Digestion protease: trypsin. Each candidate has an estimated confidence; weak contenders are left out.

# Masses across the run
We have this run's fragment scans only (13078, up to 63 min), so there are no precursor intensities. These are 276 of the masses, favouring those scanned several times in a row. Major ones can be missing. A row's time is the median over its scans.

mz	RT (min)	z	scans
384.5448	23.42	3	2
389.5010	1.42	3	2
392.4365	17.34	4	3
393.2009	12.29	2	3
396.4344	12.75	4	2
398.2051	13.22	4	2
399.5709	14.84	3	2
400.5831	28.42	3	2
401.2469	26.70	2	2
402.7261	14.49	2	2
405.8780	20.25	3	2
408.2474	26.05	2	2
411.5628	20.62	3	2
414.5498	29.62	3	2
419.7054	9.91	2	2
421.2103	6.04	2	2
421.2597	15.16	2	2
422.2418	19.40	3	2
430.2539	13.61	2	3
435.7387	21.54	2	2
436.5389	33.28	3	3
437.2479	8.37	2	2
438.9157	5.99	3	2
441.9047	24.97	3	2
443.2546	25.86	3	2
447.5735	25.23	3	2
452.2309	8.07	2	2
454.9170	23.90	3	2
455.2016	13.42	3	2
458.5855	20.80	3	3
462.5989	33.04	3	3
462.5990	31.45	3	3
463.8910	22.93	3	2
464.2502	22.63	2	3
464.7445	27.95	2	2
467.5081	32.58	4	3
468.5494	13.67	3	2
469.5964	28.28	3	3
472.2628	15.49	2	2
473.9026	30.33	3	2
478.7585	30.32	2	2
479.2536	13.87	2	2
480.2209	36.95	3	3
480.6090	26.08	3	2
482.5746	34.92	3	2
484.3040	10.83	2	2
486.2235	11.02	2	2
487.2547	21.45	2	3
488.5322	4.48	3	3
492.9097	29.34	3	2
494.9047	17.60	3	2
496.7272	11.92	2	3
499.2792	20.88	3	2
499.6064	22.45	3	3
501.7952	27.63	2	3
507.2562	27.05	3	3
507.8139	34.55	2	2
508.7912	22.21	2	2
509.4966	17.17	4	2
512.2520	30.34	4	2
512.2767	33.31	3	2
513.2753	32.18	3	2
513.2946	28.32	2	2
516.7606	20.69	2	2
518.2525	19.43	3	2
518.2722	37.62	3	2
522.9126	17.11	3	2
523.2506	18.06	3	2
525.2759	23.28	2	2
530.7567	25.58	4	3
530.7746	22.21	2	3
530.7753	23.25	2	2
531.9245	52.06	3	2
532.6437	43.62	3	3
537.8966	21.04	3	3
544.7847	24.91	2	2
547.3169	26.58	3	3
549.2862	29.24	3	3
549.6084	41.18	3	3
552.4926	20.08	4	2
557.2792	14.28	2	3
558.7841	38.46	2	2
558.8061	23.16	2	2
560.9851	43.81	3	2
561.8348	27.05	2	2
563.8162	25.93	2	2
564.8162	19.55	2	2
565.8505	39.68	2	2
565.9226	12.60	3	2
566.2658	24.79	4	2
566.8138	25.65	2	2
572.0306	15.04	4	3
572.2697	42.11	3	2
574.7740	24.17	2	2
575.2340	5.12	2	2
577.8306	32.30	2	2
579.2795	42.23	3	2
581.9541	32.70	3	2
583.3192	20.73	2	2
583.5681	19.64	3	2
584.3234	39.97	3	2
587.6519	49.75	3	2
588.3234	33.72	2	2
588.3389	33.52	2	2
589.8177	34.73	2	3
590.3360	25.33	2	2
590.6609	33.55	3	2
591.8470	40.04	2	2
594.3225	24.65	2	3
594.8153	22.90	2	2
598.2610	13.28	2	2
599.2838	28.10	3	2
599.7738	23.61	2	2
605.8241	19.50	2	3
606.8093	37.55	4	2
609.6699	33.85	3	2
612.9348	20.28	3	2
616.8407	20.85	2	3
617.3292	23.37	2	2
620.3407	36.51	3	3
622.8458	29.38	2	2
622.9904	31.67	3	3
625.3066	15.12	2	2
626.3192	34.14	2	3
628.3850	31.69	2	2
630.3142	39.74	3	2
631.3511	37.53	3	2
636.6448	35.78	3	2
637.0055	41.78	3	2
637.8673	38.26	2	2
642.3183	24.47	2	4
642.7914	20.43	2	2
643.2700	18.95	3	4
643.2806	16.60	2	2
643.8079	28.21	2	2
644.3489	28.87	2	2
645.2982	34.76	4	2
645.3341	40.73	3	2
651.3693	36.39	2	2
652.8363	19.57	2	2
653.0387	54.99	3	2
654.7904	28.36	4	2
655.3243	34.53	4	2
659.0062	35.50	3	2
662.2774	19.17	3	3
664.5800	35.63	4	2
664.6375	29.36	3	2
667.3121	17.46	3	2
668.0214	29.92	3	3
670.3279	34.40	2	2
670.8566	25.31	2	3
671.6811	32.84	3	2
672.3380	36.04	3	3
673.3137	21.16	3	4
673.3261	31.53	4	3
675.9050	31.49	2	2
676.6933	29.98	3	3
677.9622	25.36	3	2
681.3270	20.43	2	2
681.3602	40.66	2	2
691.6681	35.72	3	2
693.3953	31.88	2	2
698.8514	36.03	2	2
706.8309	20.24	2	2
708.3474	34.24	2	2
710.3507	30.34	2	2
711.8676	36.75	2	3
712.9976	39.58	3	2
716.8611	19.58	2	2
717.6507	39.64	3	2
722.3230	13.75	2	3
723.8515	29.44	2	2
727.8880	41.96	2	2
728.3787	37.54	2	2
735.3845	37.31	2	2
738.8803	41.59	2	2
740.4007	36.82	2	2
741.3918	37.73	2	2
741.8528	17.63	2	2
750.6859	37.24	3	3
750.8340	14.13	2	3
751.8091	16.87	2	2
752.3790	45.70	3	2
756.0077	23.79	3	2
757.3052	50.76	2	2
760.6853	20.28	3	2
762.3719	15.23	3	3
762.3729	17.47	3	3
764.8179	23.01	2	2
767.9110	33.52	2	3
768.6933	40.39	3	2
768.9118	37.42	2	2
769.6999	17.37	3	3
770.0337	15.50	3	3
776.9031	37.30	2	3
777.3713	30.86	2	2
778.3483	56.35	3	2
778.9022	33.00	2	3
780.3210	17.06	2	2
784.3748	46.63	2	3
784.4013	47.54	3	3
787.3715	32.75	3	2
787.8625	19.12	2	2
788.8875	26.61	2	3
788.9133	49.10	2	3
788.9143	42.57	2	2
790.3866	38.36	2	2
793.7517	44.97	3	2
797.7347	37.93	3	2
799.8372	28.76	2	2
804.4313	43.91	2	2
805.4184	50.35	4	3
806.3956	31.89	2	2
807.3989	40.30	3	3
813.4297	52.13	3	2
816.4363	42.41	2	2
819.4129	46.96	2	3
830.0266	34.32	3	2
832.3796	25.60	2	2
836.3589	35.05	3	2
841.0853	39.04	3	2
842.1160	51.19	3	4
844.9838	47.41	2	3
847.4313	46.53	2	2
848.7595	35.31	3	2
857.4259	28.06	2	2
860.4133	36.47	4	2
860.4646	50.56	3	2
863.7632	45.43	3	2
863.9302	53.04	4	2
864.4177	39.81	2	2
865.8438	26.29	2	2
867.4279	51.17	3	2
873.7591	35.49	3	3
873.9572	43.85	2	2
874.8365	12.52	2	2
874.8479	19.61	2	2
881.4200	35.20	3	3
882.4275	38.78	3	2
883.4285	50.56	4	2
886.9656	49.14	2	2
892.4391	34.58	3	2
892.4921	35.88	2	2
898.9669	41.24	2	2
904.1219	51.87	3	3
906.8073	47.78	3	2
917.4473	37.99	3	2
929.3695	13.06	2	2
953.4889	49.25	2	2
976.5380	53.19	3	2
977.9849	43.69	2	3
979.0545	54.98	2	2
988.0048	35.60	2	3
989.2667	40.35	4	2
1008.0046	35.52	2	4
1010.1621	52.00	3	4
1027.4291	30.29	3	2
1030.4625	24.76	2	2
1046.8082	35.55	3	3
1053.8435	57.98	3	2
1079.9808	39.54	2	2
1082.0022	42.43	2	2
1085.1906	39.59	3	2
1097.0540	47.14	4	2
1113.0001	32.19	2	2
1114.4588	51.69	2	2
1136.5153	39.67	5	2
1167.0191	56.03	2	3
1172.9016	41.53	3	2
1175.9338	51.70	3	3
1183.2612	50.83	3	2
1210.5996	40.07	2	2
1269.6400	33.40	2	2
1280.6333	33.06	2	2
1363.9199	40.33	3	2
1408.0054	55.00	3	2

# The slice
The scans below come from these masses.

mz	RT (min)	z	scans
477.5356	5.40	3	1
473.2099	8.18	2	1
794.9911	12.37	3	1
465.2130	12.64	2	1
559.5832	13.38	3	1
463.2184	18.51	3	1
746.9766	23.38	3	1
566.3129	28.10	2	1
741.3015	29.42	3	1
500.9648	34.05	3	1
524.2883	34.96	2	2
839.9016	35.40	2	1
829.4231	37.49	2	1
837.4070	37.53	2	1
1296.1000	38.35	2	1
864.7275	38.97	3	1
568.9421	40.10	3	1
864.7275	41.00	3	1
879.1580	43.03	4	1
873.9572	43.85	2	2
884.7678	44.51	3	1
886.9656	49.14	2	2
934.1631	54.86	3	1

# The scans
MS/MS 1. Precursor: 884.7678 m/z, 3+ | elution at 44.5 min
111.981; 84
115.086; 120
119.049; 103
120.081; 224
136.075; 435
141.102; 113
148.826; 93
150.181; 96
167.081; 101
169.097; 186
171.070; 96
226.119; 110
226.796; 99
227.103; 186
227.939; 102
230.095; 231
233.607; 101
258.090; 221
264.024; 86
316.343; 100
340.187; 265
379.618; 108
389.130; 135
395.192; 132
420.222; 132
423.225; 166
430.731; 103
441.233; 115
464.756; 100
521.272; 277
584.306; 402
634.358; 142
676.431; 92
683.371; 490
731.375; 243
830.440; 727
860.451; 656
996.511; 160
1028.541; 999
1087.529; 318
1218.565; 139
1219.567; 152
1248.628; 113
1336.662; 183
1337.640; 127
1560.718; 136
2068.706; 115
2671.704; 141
What it could be:
  VPAGSTAVFPC[Carbamidomethyl]MVSGYPAPEITWSK: strong, 90%
Fragment matches: 120.081 imm(F), 136.075 imm(Y), 141.102 internal PA-CO, 169.097 internal PA, 226.119 internal PAG, 227.103 internal PE, 230.095 internal PC[Carbamidomethyl]-CO, 258.090 internal PC[Carbamidomethyl], 340.187 internal PEI, 389.130 internal PC[Carbamidomethyl]M, 395.192 internal PAPE, 420.222 y3, 430.731 y7 2+, 441.233 internal PEIT, 521.272 y4, 584.306 b7, 634.358 y5, 683.371 b8, 830.440 b9, 860.451 y7, 1028.541 y9, 1087.529 b11, 1218.565 b12, 1219.567 y23-H2O 2+, 1248.628 y11

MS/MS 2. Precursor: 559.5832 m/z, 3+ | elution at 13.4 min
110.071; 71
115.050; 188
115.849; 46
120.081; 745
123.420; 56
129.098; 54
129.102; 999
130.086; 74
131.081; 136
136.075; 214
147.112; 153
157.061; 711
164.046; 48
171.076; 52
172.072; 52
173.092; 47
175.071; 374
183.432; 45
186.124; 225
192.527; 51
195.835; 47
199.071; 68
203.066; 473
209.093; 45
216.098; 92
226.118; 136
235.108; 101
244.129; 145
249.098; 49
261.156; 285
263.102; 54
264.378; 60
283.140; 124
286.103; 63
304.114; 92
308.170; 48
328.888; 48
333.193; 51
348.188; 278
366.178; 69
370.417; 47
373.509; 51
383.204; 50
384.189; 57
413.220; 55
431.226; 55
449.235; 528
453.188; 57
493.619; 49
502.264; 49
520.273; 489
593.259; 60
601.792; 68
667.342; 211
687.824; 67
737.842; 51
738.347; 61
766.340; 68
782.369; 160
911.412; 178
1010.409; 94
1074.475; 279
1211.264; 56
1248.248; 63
What it could be:
  SDTNGKYEDFATSNK: very strong, 99%
Fragment matches: 120.081 imm(F), 129.102 y1-H2O, 130.086 y1-NH3, 131.081 y2 2+, 136.075 imm(Y), 147.112 y1, 172.072 internal NG, 173.092 internal AT, 175.071 a2, 186.124 internal GK, 203.066 b2, 216.098 internal TN, 235.108 internal DF-CO, 244.129 y2-NH3, 261.156 y2, 263.102 internal DF, 286.103 b3-H2O, 304.114 b3, 348.188 y3, 431.226 y4-H2O, 449.235 y4, 502.264 y5-H2O, 520.273 y5, 601.792 y10 2+, 667.342 y6, 737.842 y13 2+, 738.347 a7, 766.340 b7, 782.369 y7, 911.412 y8, 1010.409 b9, 1074.475 y9

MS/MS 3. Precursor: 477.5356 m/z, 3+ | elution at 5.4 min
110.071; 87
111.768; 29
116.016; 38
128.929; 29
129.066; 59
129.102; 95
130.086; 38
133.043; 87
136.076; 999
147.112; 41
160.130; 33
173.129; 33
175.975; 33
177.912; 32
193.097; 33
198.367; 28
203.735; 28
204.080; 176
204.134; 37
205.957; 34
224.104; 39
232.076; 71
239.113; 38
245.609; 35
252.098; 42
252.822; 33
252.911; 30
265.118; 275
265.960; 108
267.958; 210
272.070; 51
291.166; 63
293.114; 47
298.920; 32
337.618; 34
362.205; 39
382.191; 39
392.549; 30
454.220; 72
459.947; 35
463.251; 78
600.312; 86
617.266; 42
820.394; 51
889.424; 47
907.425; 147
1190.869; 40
What it could be:
  YEC[Carbamidomethyl]ASGYHTASGK: strong, 90%
Fragment matches: 110.071 imm(H), 129.102 y1-H2O, 130.086 y1-NH3, 133.043 imm(C(cam)), 136.076 imm(Y), 147.112 y1, 204.080 internal C[Carbamidomethyl]A-CO, 204.134 y2, 232.076 internal C[Carbamidomethyl]A, 239.113 internal HT, 265.118 a2, 291.166 y3, 293.114 b2, 362.205 y4, 382.191 y7 2+, 454.220 y9 2+, 463.251 y5, 600.312 y6, 820.394 y8, 889.424 y9-H2O, 907.425 y9

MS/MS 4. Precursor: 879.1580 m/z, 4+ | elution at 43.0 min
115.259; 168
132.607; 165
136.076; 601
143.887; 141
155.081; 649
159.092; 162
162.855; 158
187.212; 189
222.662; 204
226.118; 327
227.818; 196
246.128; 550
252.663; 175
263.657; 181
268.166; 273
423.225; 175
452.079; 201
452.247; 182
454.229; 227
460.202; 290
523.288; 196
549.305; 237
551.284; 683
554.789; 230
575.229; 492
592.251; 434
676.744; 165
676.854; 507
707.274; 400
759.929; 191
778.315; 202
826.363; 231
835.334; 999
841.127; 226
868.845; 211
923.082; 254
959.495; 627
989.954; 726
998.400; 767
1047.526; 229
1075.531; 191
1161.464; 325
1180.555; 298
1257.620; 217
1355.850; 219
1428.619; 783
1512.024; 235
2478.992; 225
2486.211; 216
What it could be:
  C[Carbamidomethyl]LWDPPGPLSGPAGQPPEVQPGLYYGADEQC[Carbamidomethyl]R isolated at M+2: strong, 90%
Fragment matches: 136.076 imm(Y), 155.081 internal PG, 159.092 imm(W), 226.118 internal QP, 246.128 a2, 268.166 internal GPL, 423.225 internal PPEV, 452.247 internal PGPLS, 454.229 internal PEVQ, 460.202 b3, 523.288 internal PLSGPA, 549.305 internal PPGPLS, 551.284 internal PPEVQ, 575.229 b4, 592.251 y4, 707.274 y5, 778.315 y6, 826.363 b7, 835.334 y7, 989.954 y17 2+, 998.400 y8, 1161.464 y9, 1180.555 b11, 1428.619 y12

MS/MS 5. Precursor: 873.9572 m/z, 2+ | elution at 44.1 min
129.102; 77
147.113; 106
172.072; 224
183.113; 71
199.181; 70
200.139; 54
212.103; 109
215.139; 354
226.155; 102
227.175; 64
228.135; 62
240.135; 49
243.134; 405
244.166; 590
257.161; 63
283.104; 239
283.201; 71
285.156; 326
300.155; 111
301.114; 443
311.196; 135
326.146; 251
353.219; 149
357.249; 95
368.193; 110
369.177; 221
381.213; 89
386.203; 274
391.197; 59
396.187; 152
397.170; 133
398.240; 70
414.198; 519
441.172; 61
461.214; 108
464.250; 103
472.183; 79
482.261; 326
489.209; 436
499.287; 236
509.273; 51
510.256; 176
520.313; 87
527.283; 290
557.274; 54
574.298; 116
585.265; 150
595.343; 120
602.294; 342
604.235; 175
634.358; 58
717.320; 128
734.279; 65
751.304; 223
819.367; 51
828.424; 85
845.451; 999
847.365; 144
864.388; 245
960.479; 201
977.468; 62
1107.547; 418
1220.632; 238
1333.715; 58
What it could be:
  IEGNLIFDPNNYLPK: very strong, 99%
Fragment matches: 129.102 y1-H2O, 147.113 y1, 172.072 internal GN, 199.181 internal LI-CO, 200.139 internal NL-CO, 212.103 internal PN, 215.139 a2, 226.155 y2-H2O, 227.175 internal LI, 228.135 internal NL, 243.134 b2, 244.166 y2, 283.104 internal EGN-H2O, 285.156 internal GNL, 300.155 b3, 301.114 internal EGN, 326.146 internal PNN, 357.249 y3, 386.203 a4, 391.197 internal NYL, 396.187 b4-H2O, 397.170 b4-NH3, 398.240 internal GNLI, 414.198 b4, 441.172 internal DPNN, 489.209 internal PNNY, 499.287 a5, 509.273 b5-H2O, 510.256 b5-NH3, 520.313 y4, 527.283 b5, 602.294 internal PNNYL, 634.358 y5, 828.424 y7-NH3, 845.451 y7, 960.479 y8, 1107.547 y9, 1220.632 y10, 1333.715 y11

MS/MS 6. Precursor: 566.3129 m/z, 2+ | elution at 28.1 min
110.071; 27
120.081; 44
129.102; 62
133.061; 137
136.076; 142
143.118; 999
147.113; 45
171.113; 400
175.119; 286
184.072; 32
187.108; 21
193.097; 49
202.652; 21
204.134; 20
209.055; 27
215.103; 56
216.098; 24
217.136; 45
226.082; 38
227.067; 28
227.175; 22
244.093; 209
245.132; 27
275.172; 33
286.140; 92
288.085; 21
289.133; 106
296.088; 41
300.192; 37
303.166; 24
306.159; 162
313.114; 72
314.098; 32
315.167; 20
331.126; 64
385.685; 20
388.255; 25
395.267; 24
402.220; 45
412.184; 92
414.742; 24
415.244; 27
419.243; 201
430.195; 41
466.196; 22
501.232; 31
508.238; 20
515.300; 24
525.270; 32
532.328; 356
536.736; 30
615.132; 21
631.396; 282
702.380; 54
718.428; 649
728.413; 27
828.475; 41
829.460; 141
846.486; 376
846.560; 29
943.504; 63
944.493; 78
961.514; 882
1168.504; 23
What it could be:
  AVDQSVLLMR: very strong, 99%
Fragment matches: 143.118 a2, 171.113 b2, 175.119 y1, 187.108 internal SV, 215.103 internal VD, 216.098 internal QS, 217.136 internal LM-CO, 227.175 internal LL, 244.093 internal DQ, 245.132 internal LM, 286.140 b3, 289.133 y2-NH3, 300.192 internal SVL, 306.159 y2, 313.114 internal DQS-H2O, 315.167 internal QSV, 331.126 internal DQS, 402.220 y3-NH3, 414.742 y7-H2O 2+, 419.243 y3, 430.195 internal VDQS, 501.232 b5, 515.300 y4-NH3, 532.328 y4, 631.396 y5, 718.428 y6, 828.475 y7-H2O, 829.460 y7-NH3, 846.486 y7, 943.504 y8-H2O, 944.493 y8-NH3, 961.514 y8

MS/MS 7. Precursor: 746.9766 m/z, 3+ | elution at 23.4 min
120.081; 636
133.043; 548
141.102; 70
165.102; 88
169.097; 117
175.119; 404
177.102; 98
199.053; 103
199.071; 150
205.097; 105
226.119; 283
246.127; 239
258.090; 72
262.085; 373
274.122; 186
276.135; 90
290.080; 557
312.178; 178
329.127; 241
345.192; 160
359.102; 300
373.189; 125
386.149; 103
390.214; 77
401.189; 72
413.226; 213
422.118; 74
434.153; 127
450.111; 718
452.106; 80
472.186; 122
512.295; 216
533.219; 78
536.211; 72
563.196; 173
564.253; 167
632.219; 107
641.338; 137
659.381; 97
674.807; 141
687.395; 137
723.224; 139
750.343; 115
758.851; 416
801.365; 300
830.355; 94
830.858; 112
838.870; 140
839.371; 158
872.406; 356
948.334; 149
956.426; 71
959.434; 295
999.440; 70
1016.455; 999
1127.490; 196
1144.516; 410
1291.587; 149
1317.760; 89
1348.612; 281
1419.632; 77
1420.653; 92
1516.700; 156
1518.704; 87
What it could be:
  C[Carbamidomethyl]EC[Carbamidomethyl]IC[Carbamidomethyl]PAGFQGSAC[Carbamidomethyl]EVTHR: very strong, 99%
Fragment matches: 120.081 imm(F), 133.043 a1, 141.102 internal PA-CO, 169.097 internal PA, 175.119 y1, 177.102 internal GF-CO, 205.097 internal GF, 226.119 internal PAG, 246.127 internal C[Carbamidomethyl]I-CO, 258.090 internal C[Carbamidomethyl]P, 262.085 a2, 274.122 internal C[Carbamidomethyl]I, 276.135 internal FQ, 290.080 b2, 312.178 y2, 329.127 internal C[Carbamidomethyl]PA, 373.189 internal PAGF, 386.149 internal C[Carbamidomethyl]PAG, 401.189 y6 2+, 413.226 y3, 422.118 a3, 434.153 internal C[Carbamidomethyl]IC[Carbamidomethyl], 450.111 b3, 512.295 y4, 563.196 b4, 564.253 y10-NH3 2+, 641.338 y5, 674.807 y12 2+, 723.224 b5, 750.343 y14-NH3 2+, 758.851 y14 2+, 801.365 y6, 830.355 y15-NH3 2+, 830.858 y15-NH3 2+ isotope, 838.870 y15 2+, 839.371 y15 2+ isotope, 872.406 y7, 948.334 b8, 959.434 y8, 999.440 y9-NH3, 1016.455 y9, 1127.490 y10-NH3, 1144.516 y10, 1291.587 y11, 1348.612 y12, 1419.632 y13, 1516.700 y14

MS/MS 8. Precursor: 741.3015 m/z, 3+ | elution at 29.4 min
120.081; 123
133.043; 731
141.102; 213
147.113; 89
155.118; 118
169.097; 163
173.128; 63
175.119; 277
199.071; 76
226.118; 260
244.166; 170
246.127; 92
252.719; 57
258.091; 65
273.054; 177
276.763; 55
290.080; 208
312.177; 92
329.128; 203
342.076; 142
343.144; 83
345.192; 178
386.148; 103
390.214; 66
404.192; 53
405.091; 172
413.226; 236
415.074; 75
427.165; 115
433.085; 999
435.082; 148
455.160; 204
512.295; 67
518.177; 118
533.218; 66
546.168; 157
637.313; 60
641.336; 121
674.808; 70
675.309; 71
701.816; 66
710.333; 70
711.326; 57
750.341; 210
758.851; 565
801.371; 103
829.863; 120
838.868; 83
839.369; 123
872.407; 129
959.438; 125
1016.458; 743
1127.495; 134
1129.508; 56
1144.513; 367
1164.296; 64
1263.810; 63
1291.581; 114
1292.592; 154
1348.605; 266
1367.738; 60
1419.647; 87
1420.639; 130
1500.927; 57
What it could be: no confident match

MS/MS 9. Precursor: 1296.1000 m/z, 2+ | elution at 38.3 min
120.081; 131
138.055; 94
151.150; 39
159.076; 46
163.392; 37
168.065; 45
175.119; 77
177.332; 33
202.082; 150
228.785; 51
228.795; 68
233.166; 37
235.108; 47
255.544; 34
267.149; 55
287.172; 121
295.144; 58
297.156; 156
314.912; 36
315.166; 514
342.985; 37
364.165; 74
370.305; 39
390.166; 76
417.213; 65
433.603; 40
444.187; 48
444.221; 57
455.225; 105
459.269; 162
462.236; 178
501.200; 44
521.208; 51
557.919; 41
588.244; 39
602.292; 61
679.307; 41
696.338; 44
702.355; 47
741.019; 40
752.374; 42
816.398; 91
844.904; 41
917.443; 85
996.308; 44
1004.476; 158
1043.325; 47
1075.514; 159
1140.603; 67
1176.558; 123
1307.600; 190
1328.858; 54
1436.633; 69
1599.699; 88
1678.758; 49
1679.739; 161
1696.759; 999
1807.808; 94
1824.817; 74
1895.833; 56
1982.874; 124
What it could be:
  NSLFFSAQPYEMTASTNNEGNLR: very strong, 99%
Fragment matches: 120.081 imm(F), 159.076 internal SA, 175.119 y1, 202.082 b2, 235.108 internal FS, 267.149 internal FF-CO, 287.172 a3, 295.144 internal FF, 297.156 b3-H2O, 315.166 b3, 390.166 internal PYE, 444.221 b4-H2O, 459.269 y4, 462.236 b4, 521.208 internal PYEM, 679.307 b6-NH3, 696.338 b6, 702.355 y6, 816.398 y7, 917.443 y8, 1004.476 y9, 1075.514 y10, 1176.558 y11, 1307.600 y12, 1436.633 y13, 1599.699 y14, 1678.758 y15-H2O, 1679.739 y15-NH3, 1696.759 y15, 1807.808 y16-NH3, 1824.817 y16, 1982.874 y18

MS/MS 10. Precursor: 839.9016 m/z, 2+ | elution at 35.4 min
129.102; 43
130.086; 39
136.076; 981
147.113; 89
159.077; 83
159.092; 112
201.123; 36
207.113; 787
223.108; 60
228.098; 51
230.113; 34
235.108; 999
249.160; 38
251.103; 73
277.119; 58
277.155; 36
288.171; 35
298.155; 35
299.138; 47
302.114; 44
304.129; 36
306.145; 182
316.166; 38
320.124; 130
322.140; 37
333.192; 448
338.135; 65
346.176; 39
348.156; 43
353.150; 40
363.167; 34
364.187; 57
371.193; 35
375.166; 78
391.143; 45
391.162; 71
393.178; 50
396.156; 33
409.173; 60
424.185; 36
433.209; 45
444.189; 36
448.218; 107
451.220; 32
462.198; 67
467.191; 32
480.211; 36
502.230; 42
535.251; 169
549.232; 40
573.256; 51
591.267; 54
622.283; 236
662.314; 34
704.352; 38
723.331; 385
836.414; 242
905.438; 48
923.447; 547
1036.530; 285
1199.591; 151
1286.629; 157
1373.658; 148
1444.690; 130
What it could be:
  YAASSYLSLTSSDWK: very strong, 99%
Fragment matches: 129.102 y1-H2O, 130.086 y1-NH3, 136.076 imm(Y), 147.113 y1, 159.077 internal AS, 159.092 imm(W), 201.123 internal LS, 207.113 a2, 223.108 internal SY-CO, 230.113 internal AAS, 235.108 b2, 249.160 internal YL-CO, 251.103 internal SY, 277.155 internal YL, 302.114 internal DW, 306.145 b3, 316.166 y2-NH3, 320.124 internal SSY-H2O, 333.192 y2, 338.135 internal SSY, 346.176 internal SYL-H2O, 364.187 internal SYL, 375.166 b4-H2O, 391.143 internal TSSD, 393.178 b4, 409.173 internal ASSY, 448.218 y3, 451.220 internal SSYL, 462.198 b5-H2O, 480.211 b5, 535.251 y4, 622.283 y5, 723.331 y6, 836.414 y7, 905.438 y8-H2O, 923.447 y8, 1036.530 y9, 1199.591 y10, 1286.629 y11, 1373.658 y12, 1444.690 y13

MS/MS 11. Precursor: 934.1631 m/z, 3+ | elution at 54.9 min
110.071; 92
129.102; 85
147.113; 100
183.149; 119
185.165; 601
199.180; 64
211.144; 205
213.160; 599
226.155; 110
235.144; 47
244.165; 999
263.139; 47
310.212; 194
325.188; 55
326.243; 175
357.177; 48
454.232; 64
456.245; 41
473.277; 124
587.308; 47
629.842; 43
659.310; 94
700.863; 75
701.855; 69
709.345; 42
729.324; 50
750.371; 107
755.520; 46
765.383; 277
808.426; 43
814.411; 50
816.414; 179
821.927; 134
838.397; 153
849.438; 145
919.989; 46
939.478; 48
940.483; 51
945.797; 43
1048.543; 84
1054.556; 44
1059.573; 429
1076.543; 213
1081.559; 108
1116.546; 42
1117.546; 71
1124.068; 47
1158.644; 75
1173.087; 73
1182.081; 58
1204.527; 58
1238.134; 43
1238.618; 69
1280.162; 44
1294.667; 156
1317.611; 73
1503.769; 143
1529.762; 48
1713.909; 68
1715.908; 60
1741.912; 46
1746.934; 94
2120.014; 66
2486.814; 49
What it could be:
  IVLLDESFHPLNELVPLVYVEDPK plus a sodium ion in place of a proton (+21.982 Da), site not determined: strong, 90%
Fragment matches: 110.071 imm(H), 129.102 y1-H2O, 147.113 y1, 183.149 internal PL-CO, 185.165 a2, 211.144 internal PL, 213.160 b2, 226.155 y2-H2O, 235.144 internal VY-CO, 244.165 y2, 263.139 internal VY, 310.212 internal LVP, 325.188 internal PLN, 326.243 b3, 357.177 internal LNE, 454.232 internal PLNE, 456.245 internal NELV, 473.277 internal PLVY, 587.308 y5, 700.863 b12 2+, 750.371 y6, 765.383 b13 2+, 821.927 b14 2+, 849.438 y7, 919.989 b16 2+, 939.478 b8, 940.483 b8 isotope, 1048.543 a9, 1059.573 y9, 1076.543 b9, 1124.068 y19 2+, 1158.644 y10, 1238.134 y21 2+, 1294.667 y22 2+, 1529.762 b13, 1713.909 a15, 1741.912 b15

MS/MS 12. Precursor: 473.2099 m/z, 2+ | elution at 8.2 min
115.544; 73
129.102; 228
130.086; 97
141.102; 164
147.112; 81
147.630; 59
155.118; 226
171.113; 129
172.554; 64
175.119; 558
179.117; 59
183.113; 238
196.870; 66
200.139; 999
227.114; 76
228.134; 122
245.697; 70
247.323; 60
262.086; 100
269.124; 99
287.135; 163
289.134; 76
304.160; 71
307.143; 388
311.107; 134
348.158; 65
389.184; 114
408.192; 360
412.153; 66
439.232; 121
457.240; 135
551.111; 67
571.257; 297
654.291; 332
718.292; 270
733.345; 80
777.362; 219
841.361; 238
What it could be:
  NIM[Oxidation]YTC[Carbamidomethyl]K: very strong, 99%
Fragment matches: 129.102 y1-H2O, 130.086 y1-NH3, 147.112 y1, 200.139 a2, 228.134 b2, 289.134 y2-H2O, 307.143 y2, 408.192 y3, 412.153 internal M[Oxidation]YT, 571.257 y4, 654.291 y5-CH4SO, 718.292 y5

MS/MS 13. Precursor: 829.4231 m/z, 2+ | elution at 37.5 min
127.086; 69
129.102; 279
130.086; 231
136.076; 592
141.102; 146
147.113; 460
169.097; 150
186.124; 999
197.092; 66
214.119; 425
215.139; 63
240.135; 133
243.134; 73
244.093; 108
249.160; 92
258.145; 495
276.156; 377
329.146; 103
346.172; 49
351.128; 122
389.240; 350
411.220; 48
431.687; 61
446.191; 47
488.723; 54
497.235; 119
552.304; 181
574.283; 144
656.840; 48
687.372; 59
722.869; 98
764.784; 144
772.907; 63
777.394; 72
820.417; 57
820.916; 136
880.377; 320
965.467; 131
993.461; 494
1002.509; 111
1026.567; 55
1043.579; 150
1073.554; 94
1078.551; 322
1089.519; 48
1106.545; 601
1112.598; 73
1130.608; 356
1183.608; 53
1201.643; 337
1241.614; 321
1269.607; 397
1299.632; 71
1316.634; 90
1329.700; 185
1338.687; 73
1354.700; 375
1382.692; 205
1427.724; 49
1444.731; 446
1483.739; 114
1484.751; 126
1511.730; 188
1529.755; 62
What it could be: unknown

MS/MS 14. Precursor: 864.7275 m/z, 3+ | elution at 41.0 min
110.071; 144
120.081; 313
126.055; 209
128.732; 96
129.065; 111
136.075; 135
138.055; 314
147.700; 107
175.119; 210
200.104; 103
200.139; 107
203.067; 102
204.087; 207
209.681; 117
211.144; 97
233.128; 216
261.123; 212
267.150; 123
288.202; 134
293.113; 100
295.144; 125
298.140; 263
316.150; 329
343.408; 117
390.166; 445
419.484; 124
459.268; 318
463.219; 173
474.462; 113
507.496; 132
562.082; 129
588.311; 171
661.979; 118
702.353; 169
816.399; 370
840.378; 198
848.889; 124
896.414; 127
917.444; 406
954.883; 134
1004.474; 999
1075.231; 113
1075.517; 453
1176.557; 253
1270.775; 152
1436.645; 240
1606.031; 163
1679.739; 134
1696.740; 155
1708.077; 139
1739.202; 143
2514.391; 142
Relative to scan 9, this peptide measures about 0.98 Da heavier. Shared peaks include scan 9's y6, y7, y8, y9, y10, y11, y13 and y15. Moved by the same mass: scan 9's b3 to 316.150, b4 to 463.219.
What it could be:
  N[Deamidated]SLFFSAQPYEMTASTNNEGNLR: strong, 95%
Fragment matches: 120.081 imm(F), 136.075 imm(Y), 175.119 y1, 200.104 internal AQ, 203.067 b2, 233.128 internal PY-CO, 261.123 internal PY, 267.150 internal FF-CO, 288.202 y2, 293.113 internal YE, 295.144 internal FF, 298.140 b3-H2O, 316.150 b3, 390.166 internal PYE, 459.268 y4, 463.219 b4, 588.311 y5, 702.353 y6, 816.399 y7, 840.378 y15-NH3 2+, 848.889 y15 2+, 896.414 b8, 917.444 y8, 1004.474 y9, 1075.517 y10, 1176.557 y11, 1436.645 y13, 1679.739 y15-NH3, 1696.740 y15

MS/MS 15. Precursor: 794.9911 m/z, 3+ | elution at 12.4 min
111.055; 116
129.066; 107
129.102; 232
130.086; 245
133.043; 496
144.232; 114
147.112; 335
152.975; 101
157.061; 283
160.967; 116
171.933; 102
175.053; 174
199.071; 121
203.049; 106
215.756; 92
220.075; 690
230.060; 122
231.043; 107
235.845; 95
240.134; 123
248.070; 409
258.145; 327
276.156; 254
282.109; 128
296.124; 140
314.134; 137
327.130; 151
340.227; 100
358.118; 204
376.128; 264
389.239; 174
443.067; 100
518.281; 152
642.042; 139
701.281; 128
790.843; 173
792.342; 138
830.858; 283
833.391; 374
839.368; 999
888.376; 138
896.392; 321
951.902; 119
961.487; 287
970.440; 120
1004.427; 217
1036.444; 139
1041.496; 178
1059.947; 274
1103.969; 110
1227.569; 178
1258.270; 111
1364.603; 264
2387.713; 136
What it could be:
  C[Carbamidomethyl]SQSENPSEC[Carbamidomethyl]QDKGEEELEK: very strong, 99%
Fragment matches: 129.102 y1-H2O, 130.086 y1-NH3, 133.043 a1, 147.112 y1, 220.075 a2, 230.060 b2-H2O, 248.070 b2, 258.145 y2-H2O, 276.156 y2, 296.124 internal PSE-H2O, 314.134 internal PSE, 358.118 b3-H2O, 376.128 b3, 389.239 y3, 518.281 y4, 790.843 y13 2+, 830.858 y14-NH3 2+, 833.391 y7, 839.368 y14 2+, 896.392 y15 2+, 951.902 y16-H2O 2+, 961.487 y8, 1004.427 y17 2+, 1059.947 y18-NH3 2+, 1364.603 y11

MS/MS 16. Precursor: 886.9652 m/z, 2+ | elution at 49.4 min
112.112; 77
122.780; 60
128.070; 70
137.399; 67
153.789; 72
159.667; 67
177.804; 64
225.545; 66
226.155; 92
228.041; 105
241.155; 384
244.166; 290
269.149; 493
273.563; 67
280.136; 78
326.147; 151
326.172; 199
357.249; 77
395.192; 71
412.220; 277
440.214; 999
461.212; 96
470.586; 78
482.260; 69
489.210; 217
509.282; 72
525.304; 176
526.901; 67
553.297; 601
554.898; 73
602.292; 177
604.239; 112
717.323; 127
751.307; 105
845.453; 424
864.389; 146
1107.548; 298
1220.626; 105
Relative to scan 5, this peptide measures about 26.02 Da heavier. Recurring here: that scan's y2, y3, y7, y9 and y10. Moved by the same mass: that scan's b2 to 269.149, b3 to 326.172, b4 to 440.214, b5 to 553.297.
What it could be:
  [Delta:H(2)C(2)]-IEGNLIFDPNNYLPK: strong, 90%
Fragment matches: 112.112 a1, 226.155 y2-H2O, 241.155 a2, 244.166 y2, 269.149 b2, 326.147 internal PNN, 326.172 b3, 357.249 y3, 412.220 a4, 440.214 b4, 489.210 internal PNNY, 525.304 a5, 553.297 b5, 602.292 internal PNNYL, 845.453 y7, 1107.548 y9, 1220.626 y10

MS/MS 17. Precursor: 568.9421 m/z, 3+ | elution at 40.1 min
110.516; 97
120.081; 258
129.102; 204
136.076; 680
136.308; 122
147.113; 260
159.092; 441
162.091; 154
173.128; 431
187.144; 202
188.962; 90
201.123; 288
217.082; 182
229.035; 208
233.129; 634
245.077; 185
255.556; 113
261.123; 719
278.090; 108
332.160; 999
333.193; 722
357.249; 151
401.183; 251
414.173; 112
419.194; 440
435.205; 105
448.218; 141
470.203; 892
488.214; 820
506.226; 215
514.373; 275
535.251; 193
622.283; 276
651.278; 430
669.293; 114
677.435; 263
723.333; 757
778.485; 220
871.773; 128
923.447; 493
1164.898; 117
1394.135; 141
Compared with scan 10, the neutral mass is about 26.02 Da heavier. Recurring here: that scan's y1, y2, y3, y4, y5, y6 and y8. Shifted by that mass: scan 10's b2 to 261.123, b3 to 332.160, b4 to 419.194, b5 to 506.226.
What it could be:
  [Delta:H(2)C(2)]-YAASSYLSLTSSDWK: strong, 90%
Fragment matches: 129.102 y1-H2O, 136.076 imm(Y), 147.113 y1, 159.092 imm(W), 162.091 a1, 173.128 internal LS-CO, 201.123 internal LS, 233.129 a2, 261.123 b2, 332.160 b3, 333.193 y2, 401.183 b4-H2O, 419.194 b4, 448.218 y3, 488.214 b5-H2O, 506.226 b5, 535.251 y4, 622.283 y5, 651.278 b6-H2O, 669.293 b6, 723.333 y6, 923.447 y8

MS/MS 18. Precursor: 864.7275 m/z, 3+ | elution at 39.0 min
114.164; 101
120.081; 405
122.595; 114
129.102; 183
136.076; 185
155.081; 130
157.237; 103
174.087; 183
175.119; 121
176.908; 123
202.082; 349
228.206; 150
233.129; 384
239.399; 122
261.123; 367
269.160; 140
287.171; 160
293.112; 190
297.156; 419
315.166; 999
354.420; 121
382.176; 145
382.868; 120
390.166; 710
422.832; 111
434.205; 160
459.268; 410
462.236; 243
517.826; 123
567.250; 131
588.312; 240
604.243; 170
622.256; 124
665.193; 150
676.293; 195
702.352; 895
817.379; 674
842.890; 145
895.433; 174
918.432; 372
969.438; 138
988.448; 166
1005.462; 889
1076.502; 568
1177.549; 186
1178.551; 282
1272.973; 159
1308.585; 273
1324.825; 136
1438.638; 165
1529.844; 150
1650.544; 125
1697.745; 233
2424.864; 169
Same precursor as scan 14, but 2 min earlier. A modification may sit on another residue here, which would move the fragments between the two sites. Shared peaks include that scan's y1, y4, y5 and y6.
What it could be:
  NSLFFSAQPYEMTASTN[Deamidated]NEGNLR: very strong, 98%
Fragment matches: 120.081 imm(F), 136.076 imm(Y), 174.087 a2, 175.119 y1, 202.082 b2, 233.129 internal PY-CO, 261.123 internal PY, 287.171 a3, 293.112 internal YE, 297.156 b3-H2O, 315.166 b3, 382.176 internal FFS, 390.166 internal PYE, 434.205 internal FSAQ, 459.268 y4, 462.236 b4, 588.312 y5, 622.256 internal PYEMT, 702.352 y6, 817.379 y7, 895.433 b8, 918.432 y8, 1005.462 y9, 1076.502 y10, 1177.549 y11, 1308.585 y12, 1697.745 y15

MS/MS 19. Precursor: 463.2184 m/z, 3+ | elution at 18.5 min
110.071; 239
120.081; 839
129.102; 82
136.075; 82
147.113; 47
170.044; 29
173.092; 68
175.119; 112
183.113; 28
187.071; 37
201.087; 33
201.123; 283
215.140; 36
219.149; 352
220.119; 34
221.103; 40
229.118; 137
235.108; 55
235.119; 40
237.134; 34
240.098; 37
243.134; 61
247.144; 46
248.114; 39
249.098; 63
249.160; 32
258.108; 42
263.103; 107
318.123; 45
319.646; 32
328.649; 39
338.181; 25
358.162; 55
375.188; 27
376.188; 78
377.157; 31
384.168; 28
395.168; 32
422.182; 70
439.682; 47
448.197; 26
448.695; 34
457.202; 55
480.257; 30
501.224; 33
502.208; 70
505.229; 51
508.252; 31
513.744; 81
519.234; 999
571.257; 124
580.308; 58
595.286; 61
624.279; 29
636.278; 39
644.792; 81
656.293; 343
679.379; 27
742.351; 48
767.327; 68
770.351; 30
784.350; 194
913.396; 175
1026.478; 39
What it could be:
  VFDLEQHPSC[Carbamidomethyl]R: very strong, 99%
Fragment matches: 110.071 imm(H), 120.081 imm(F), 175.119 y1, 201.123 internal DL-CO, 215.140 internal LE-CO, 219.149 a2, 229.118 internal DL, 235.108 internal FD-CO, 235.119 internal HP, 240.098 internal EQ-H2O, 243.134 internal LE, 247.144 b2, 258.108 internal EQ, 263.103 internal FD, 318.123 y2-NH3, 319.646 y5-H2O 2+, 328.649 y5 2+, 358.162 internal DLE, 376.188 internal FDL, 377.157 internal EQH-H2O, 384.168 y6-NH3 2+, 395.168 internal EQH, 422.182 y3, 448.197 y7-H2O 2+, 457.202 y7 2+, 501.224 y4-H2O, 502.208 y4-NH3, 505.229 y8-NH3 2+, 508.252 internal LEQH, 513.744 y8 2+, 519.234 y4, 571.257 y9 2+, 636.278 y10-NH3 2+, 644.792 y10 2+, 656.293 y5, 767.327 y6-NH3, 784.350 y6, 913.396 y7, 1026.478 y8

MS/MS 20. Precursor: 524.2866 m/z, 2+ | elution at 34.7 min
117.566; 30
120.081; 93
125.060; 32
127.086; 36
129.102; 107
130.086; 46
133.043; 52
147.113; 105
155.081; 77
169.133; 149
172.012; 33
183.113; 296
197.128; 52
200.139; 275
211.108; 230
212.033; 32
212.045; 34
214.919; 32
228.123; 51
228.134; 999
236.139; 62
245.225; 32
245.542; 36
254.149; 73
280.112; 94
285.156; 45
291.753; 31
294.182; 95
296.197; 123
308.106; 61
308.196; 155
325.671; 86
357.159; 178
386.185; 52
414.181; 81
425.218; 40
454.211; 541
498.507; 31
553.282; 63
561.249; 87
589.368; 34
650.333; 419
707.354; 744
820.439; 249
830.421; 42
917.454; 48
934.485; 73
What it could be:
  LNIGPVC[Carbamidomethyl]FK: very strong, 99%
Fragment matches: 120.081 imm(F), 127.086 internal GP-CO, 129.102 y1-H2O, 130.086 y1-NH3, 133.043 imm(C(cam)), 147.113 y1, 155.081 internal GP, 169.133 internal PV-CO, 197.128 internal PV, 200.139 a2, 211.108 b2-NH3, 228.134 b2, 254.149 internal GPV, 280.112 internal C[Carbamidomethyl]F-CO, 285.156 internal NIG, 294.182 y2, 308.106 internal C[Carbamidomethyl]F, 325.671 y5 2+, 357.159 internal PVC[Carbamidomethyl], 414.181 internal GPVC[Carbamidomethyl], 454.211 y3, 553.282 y4, 650.333 y5, 707.354 y6, 820.439 y7, 917.454 y8-NH3, 934.485 y8

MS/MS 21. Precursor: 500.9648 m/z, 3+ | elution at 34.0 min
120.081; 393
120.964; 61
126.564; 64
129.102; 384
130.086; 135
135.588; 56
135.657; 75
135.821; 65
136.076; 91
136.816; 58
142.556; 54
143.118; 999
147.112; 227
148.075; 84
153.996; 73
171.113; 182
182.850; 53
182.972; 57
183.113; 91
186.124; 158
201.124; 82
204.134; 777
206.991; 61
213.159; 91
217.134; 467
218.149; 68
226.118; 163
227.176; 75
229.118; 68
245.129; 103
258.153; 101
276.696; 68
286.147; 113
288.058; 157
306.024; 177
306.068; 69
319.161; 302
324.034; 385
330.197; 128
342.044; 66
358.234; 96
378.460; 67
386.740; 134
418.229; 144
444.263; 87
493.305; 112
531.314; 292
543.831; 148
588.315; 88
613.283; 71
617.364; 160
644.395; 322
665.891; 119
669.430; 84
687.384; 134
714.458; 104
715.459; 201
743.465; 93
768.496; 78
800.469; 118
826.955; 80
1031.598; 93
What it could be:
  GIPFTGK[Carbamidomethyl]VLLVDGK: moderate, 75%
Fragment matches: 120.081 imm(F), 129.102 y1-H2O, 130.086 y1-NH3, 143.118 a2, 147.112 y1, 171.113 b2, 186.124 y2-H2O, 204.134 y2, 213.159 internal VL, 217.134 internal PF-CO, 227.176 internal LL, 245.129 internal PF, 319.161 y3, 418.229 y4, 444.263 y12 3+, 493.305 y9 2+, 531.314 y5, 543.831 y10 2+, 588.315 internal PFTGK[Carbamidomethyl], 617.364 y11 2+, 644.395 y6, 665.891 y12 2+, 687.384 internal PFTGK[Carbamidomethyl]V, 743.465 y7

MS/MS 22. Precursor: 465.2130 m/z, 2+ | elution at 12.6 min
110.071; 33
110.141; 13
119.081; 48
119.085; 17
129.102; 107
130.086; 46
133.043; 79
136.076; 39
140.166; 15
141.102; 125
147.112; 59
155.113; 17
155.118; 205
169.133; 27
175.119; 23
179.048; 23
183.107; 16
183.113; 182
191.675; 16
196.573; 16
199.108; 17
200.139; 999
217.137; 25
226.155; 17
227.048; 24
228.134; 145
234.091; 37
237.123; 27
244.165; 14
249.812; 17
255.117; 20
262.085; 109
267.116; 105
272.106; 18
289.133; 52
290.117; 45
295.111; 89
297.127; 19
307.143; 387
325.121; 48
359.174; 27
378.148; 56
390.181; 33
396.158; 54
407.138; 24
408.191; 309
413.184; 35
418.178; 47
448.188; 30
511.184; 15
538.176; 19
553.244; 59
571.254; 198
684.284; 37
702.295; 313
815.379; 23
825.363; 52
Compared with scan 12, this peptide measures about 15.99 Da lighter. Recurring here: scan 12's b2, y1, y2, y3 and y4. Shifted by that mass: scan 12's y5 to 702.295.
What it could be:
  NIMYTC[Carbamidomethyl]K: very strong, 99%
Fragment matches: 129.102 y1-H2O, 130.086 y1-NH3, 133.043 imm(C(cam)), 136.076 imm(Y), 147.112 y1, 200.139 a2, 228.134 b2, 234.091 internal TC[Carbamidomethyl]-CO, 262.085 internal TC[Carbamidomethyl], 267.116 internal MY-CO, 289.133 y2-H2O, 290.117 y2-NH3, 295.111 internal MY, 307.143 y2, 359.174 b3, 378.148 internal MYT-H2O, 390.181 y3-H2O, 396.158 internal MYT, 408.191 y3, 553.244 y4-H2O, 571.254 y4, 684.284 y5-H2O, 702.295 y5, 815.379 y6

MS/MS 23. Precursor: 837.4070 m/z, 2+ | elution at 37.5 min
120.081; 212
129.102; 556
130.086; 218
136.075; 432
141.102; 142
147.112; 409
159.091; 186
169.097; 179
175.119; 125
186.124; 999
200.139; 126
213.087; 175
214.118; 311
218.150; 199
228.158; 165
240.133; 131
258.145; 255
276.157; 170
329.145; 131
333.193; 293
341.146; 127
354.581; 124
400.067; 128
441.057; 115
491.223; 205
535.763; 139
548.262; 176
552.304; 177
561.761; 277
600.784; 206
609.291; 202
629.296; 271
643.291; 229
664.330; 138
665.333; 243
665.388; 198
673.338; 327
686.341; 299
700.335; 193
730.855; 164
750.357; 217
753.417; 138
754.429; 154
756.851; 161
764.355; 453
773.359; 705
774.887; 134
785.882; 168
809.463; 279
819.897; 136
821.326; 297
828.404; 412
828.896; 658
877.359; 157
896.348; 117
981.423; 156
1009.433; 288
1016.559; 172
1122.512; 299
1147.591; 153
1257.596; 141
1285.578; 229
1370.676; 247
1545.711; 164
What it could be: unknown

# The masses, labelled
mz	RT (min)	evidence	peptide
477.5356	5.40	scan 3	YEC[Carbamidomethyl]ASGYHTASGK
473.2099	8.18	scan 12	NIM[Oxidation]YTC[Carbamidomethyl]K
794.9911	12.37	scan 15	C[Carbamidomethyl]SQSENPSEC[Carbamidomethyl]QDKGEEELEK
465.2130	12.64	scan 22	NIMYTC[Carbamidomethyl]K
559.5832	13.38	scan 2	SDTNGKYEDFATSNK
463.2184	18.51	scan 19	VFDLEQHPSC[Carbamidomethyl]R
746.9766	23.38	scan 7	C[Carbamidomethyl]EC[Carbamidomethyl]IC[Carbamidomethyl]PAGFQGSAC[Carbamidomethyl]EVTHR
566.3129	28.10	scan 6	AVDQSVLLMR
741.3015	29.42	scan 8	unassigned
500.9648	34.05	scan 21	GIPFTGK[Carbamidomethyl]VLLVDGK (uncertain)
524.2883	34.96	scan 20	LNIGPVC[Carbamidomethyl]FK
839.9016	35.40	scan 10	YAASSYLSLTSSDWK
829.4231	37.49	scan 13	unassigned
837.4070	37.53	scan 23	unassigned
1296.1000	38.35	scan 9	NSLFFSAQPYEMTASTNNEGNLR
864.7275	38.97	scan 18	NSLFFSAQPYEMTASTN[Deamidated]NEGNLR
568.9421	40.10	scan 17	[Delta:H(2)C(2)]-YAASSYLSLTSSDWK
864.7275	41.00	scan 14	N[Deamidated]SLFFSAQPYEMTASTNNEGNLR
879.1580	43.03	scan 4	C[Carbamidomethyl]LWDPPGPLSGPAGQPPEVQPGLYYGADEQC[Carbamidomethyl]R isolated at M+2
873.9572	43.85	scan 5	IEGNLIFDPNNYLPK
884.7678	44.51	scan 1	VPAGSTAVFPC[Carbamidomethyl]MVSGYPAPEITWSK
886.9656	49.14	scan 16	[Delta:H(2)C(2)]-IEGNLIFDPNNYLPK
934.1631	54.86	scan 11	IVLLDESFHPLNELVPLVYVEDPK plus a sodium ion in place of a proton (+21.982 Da), site not determined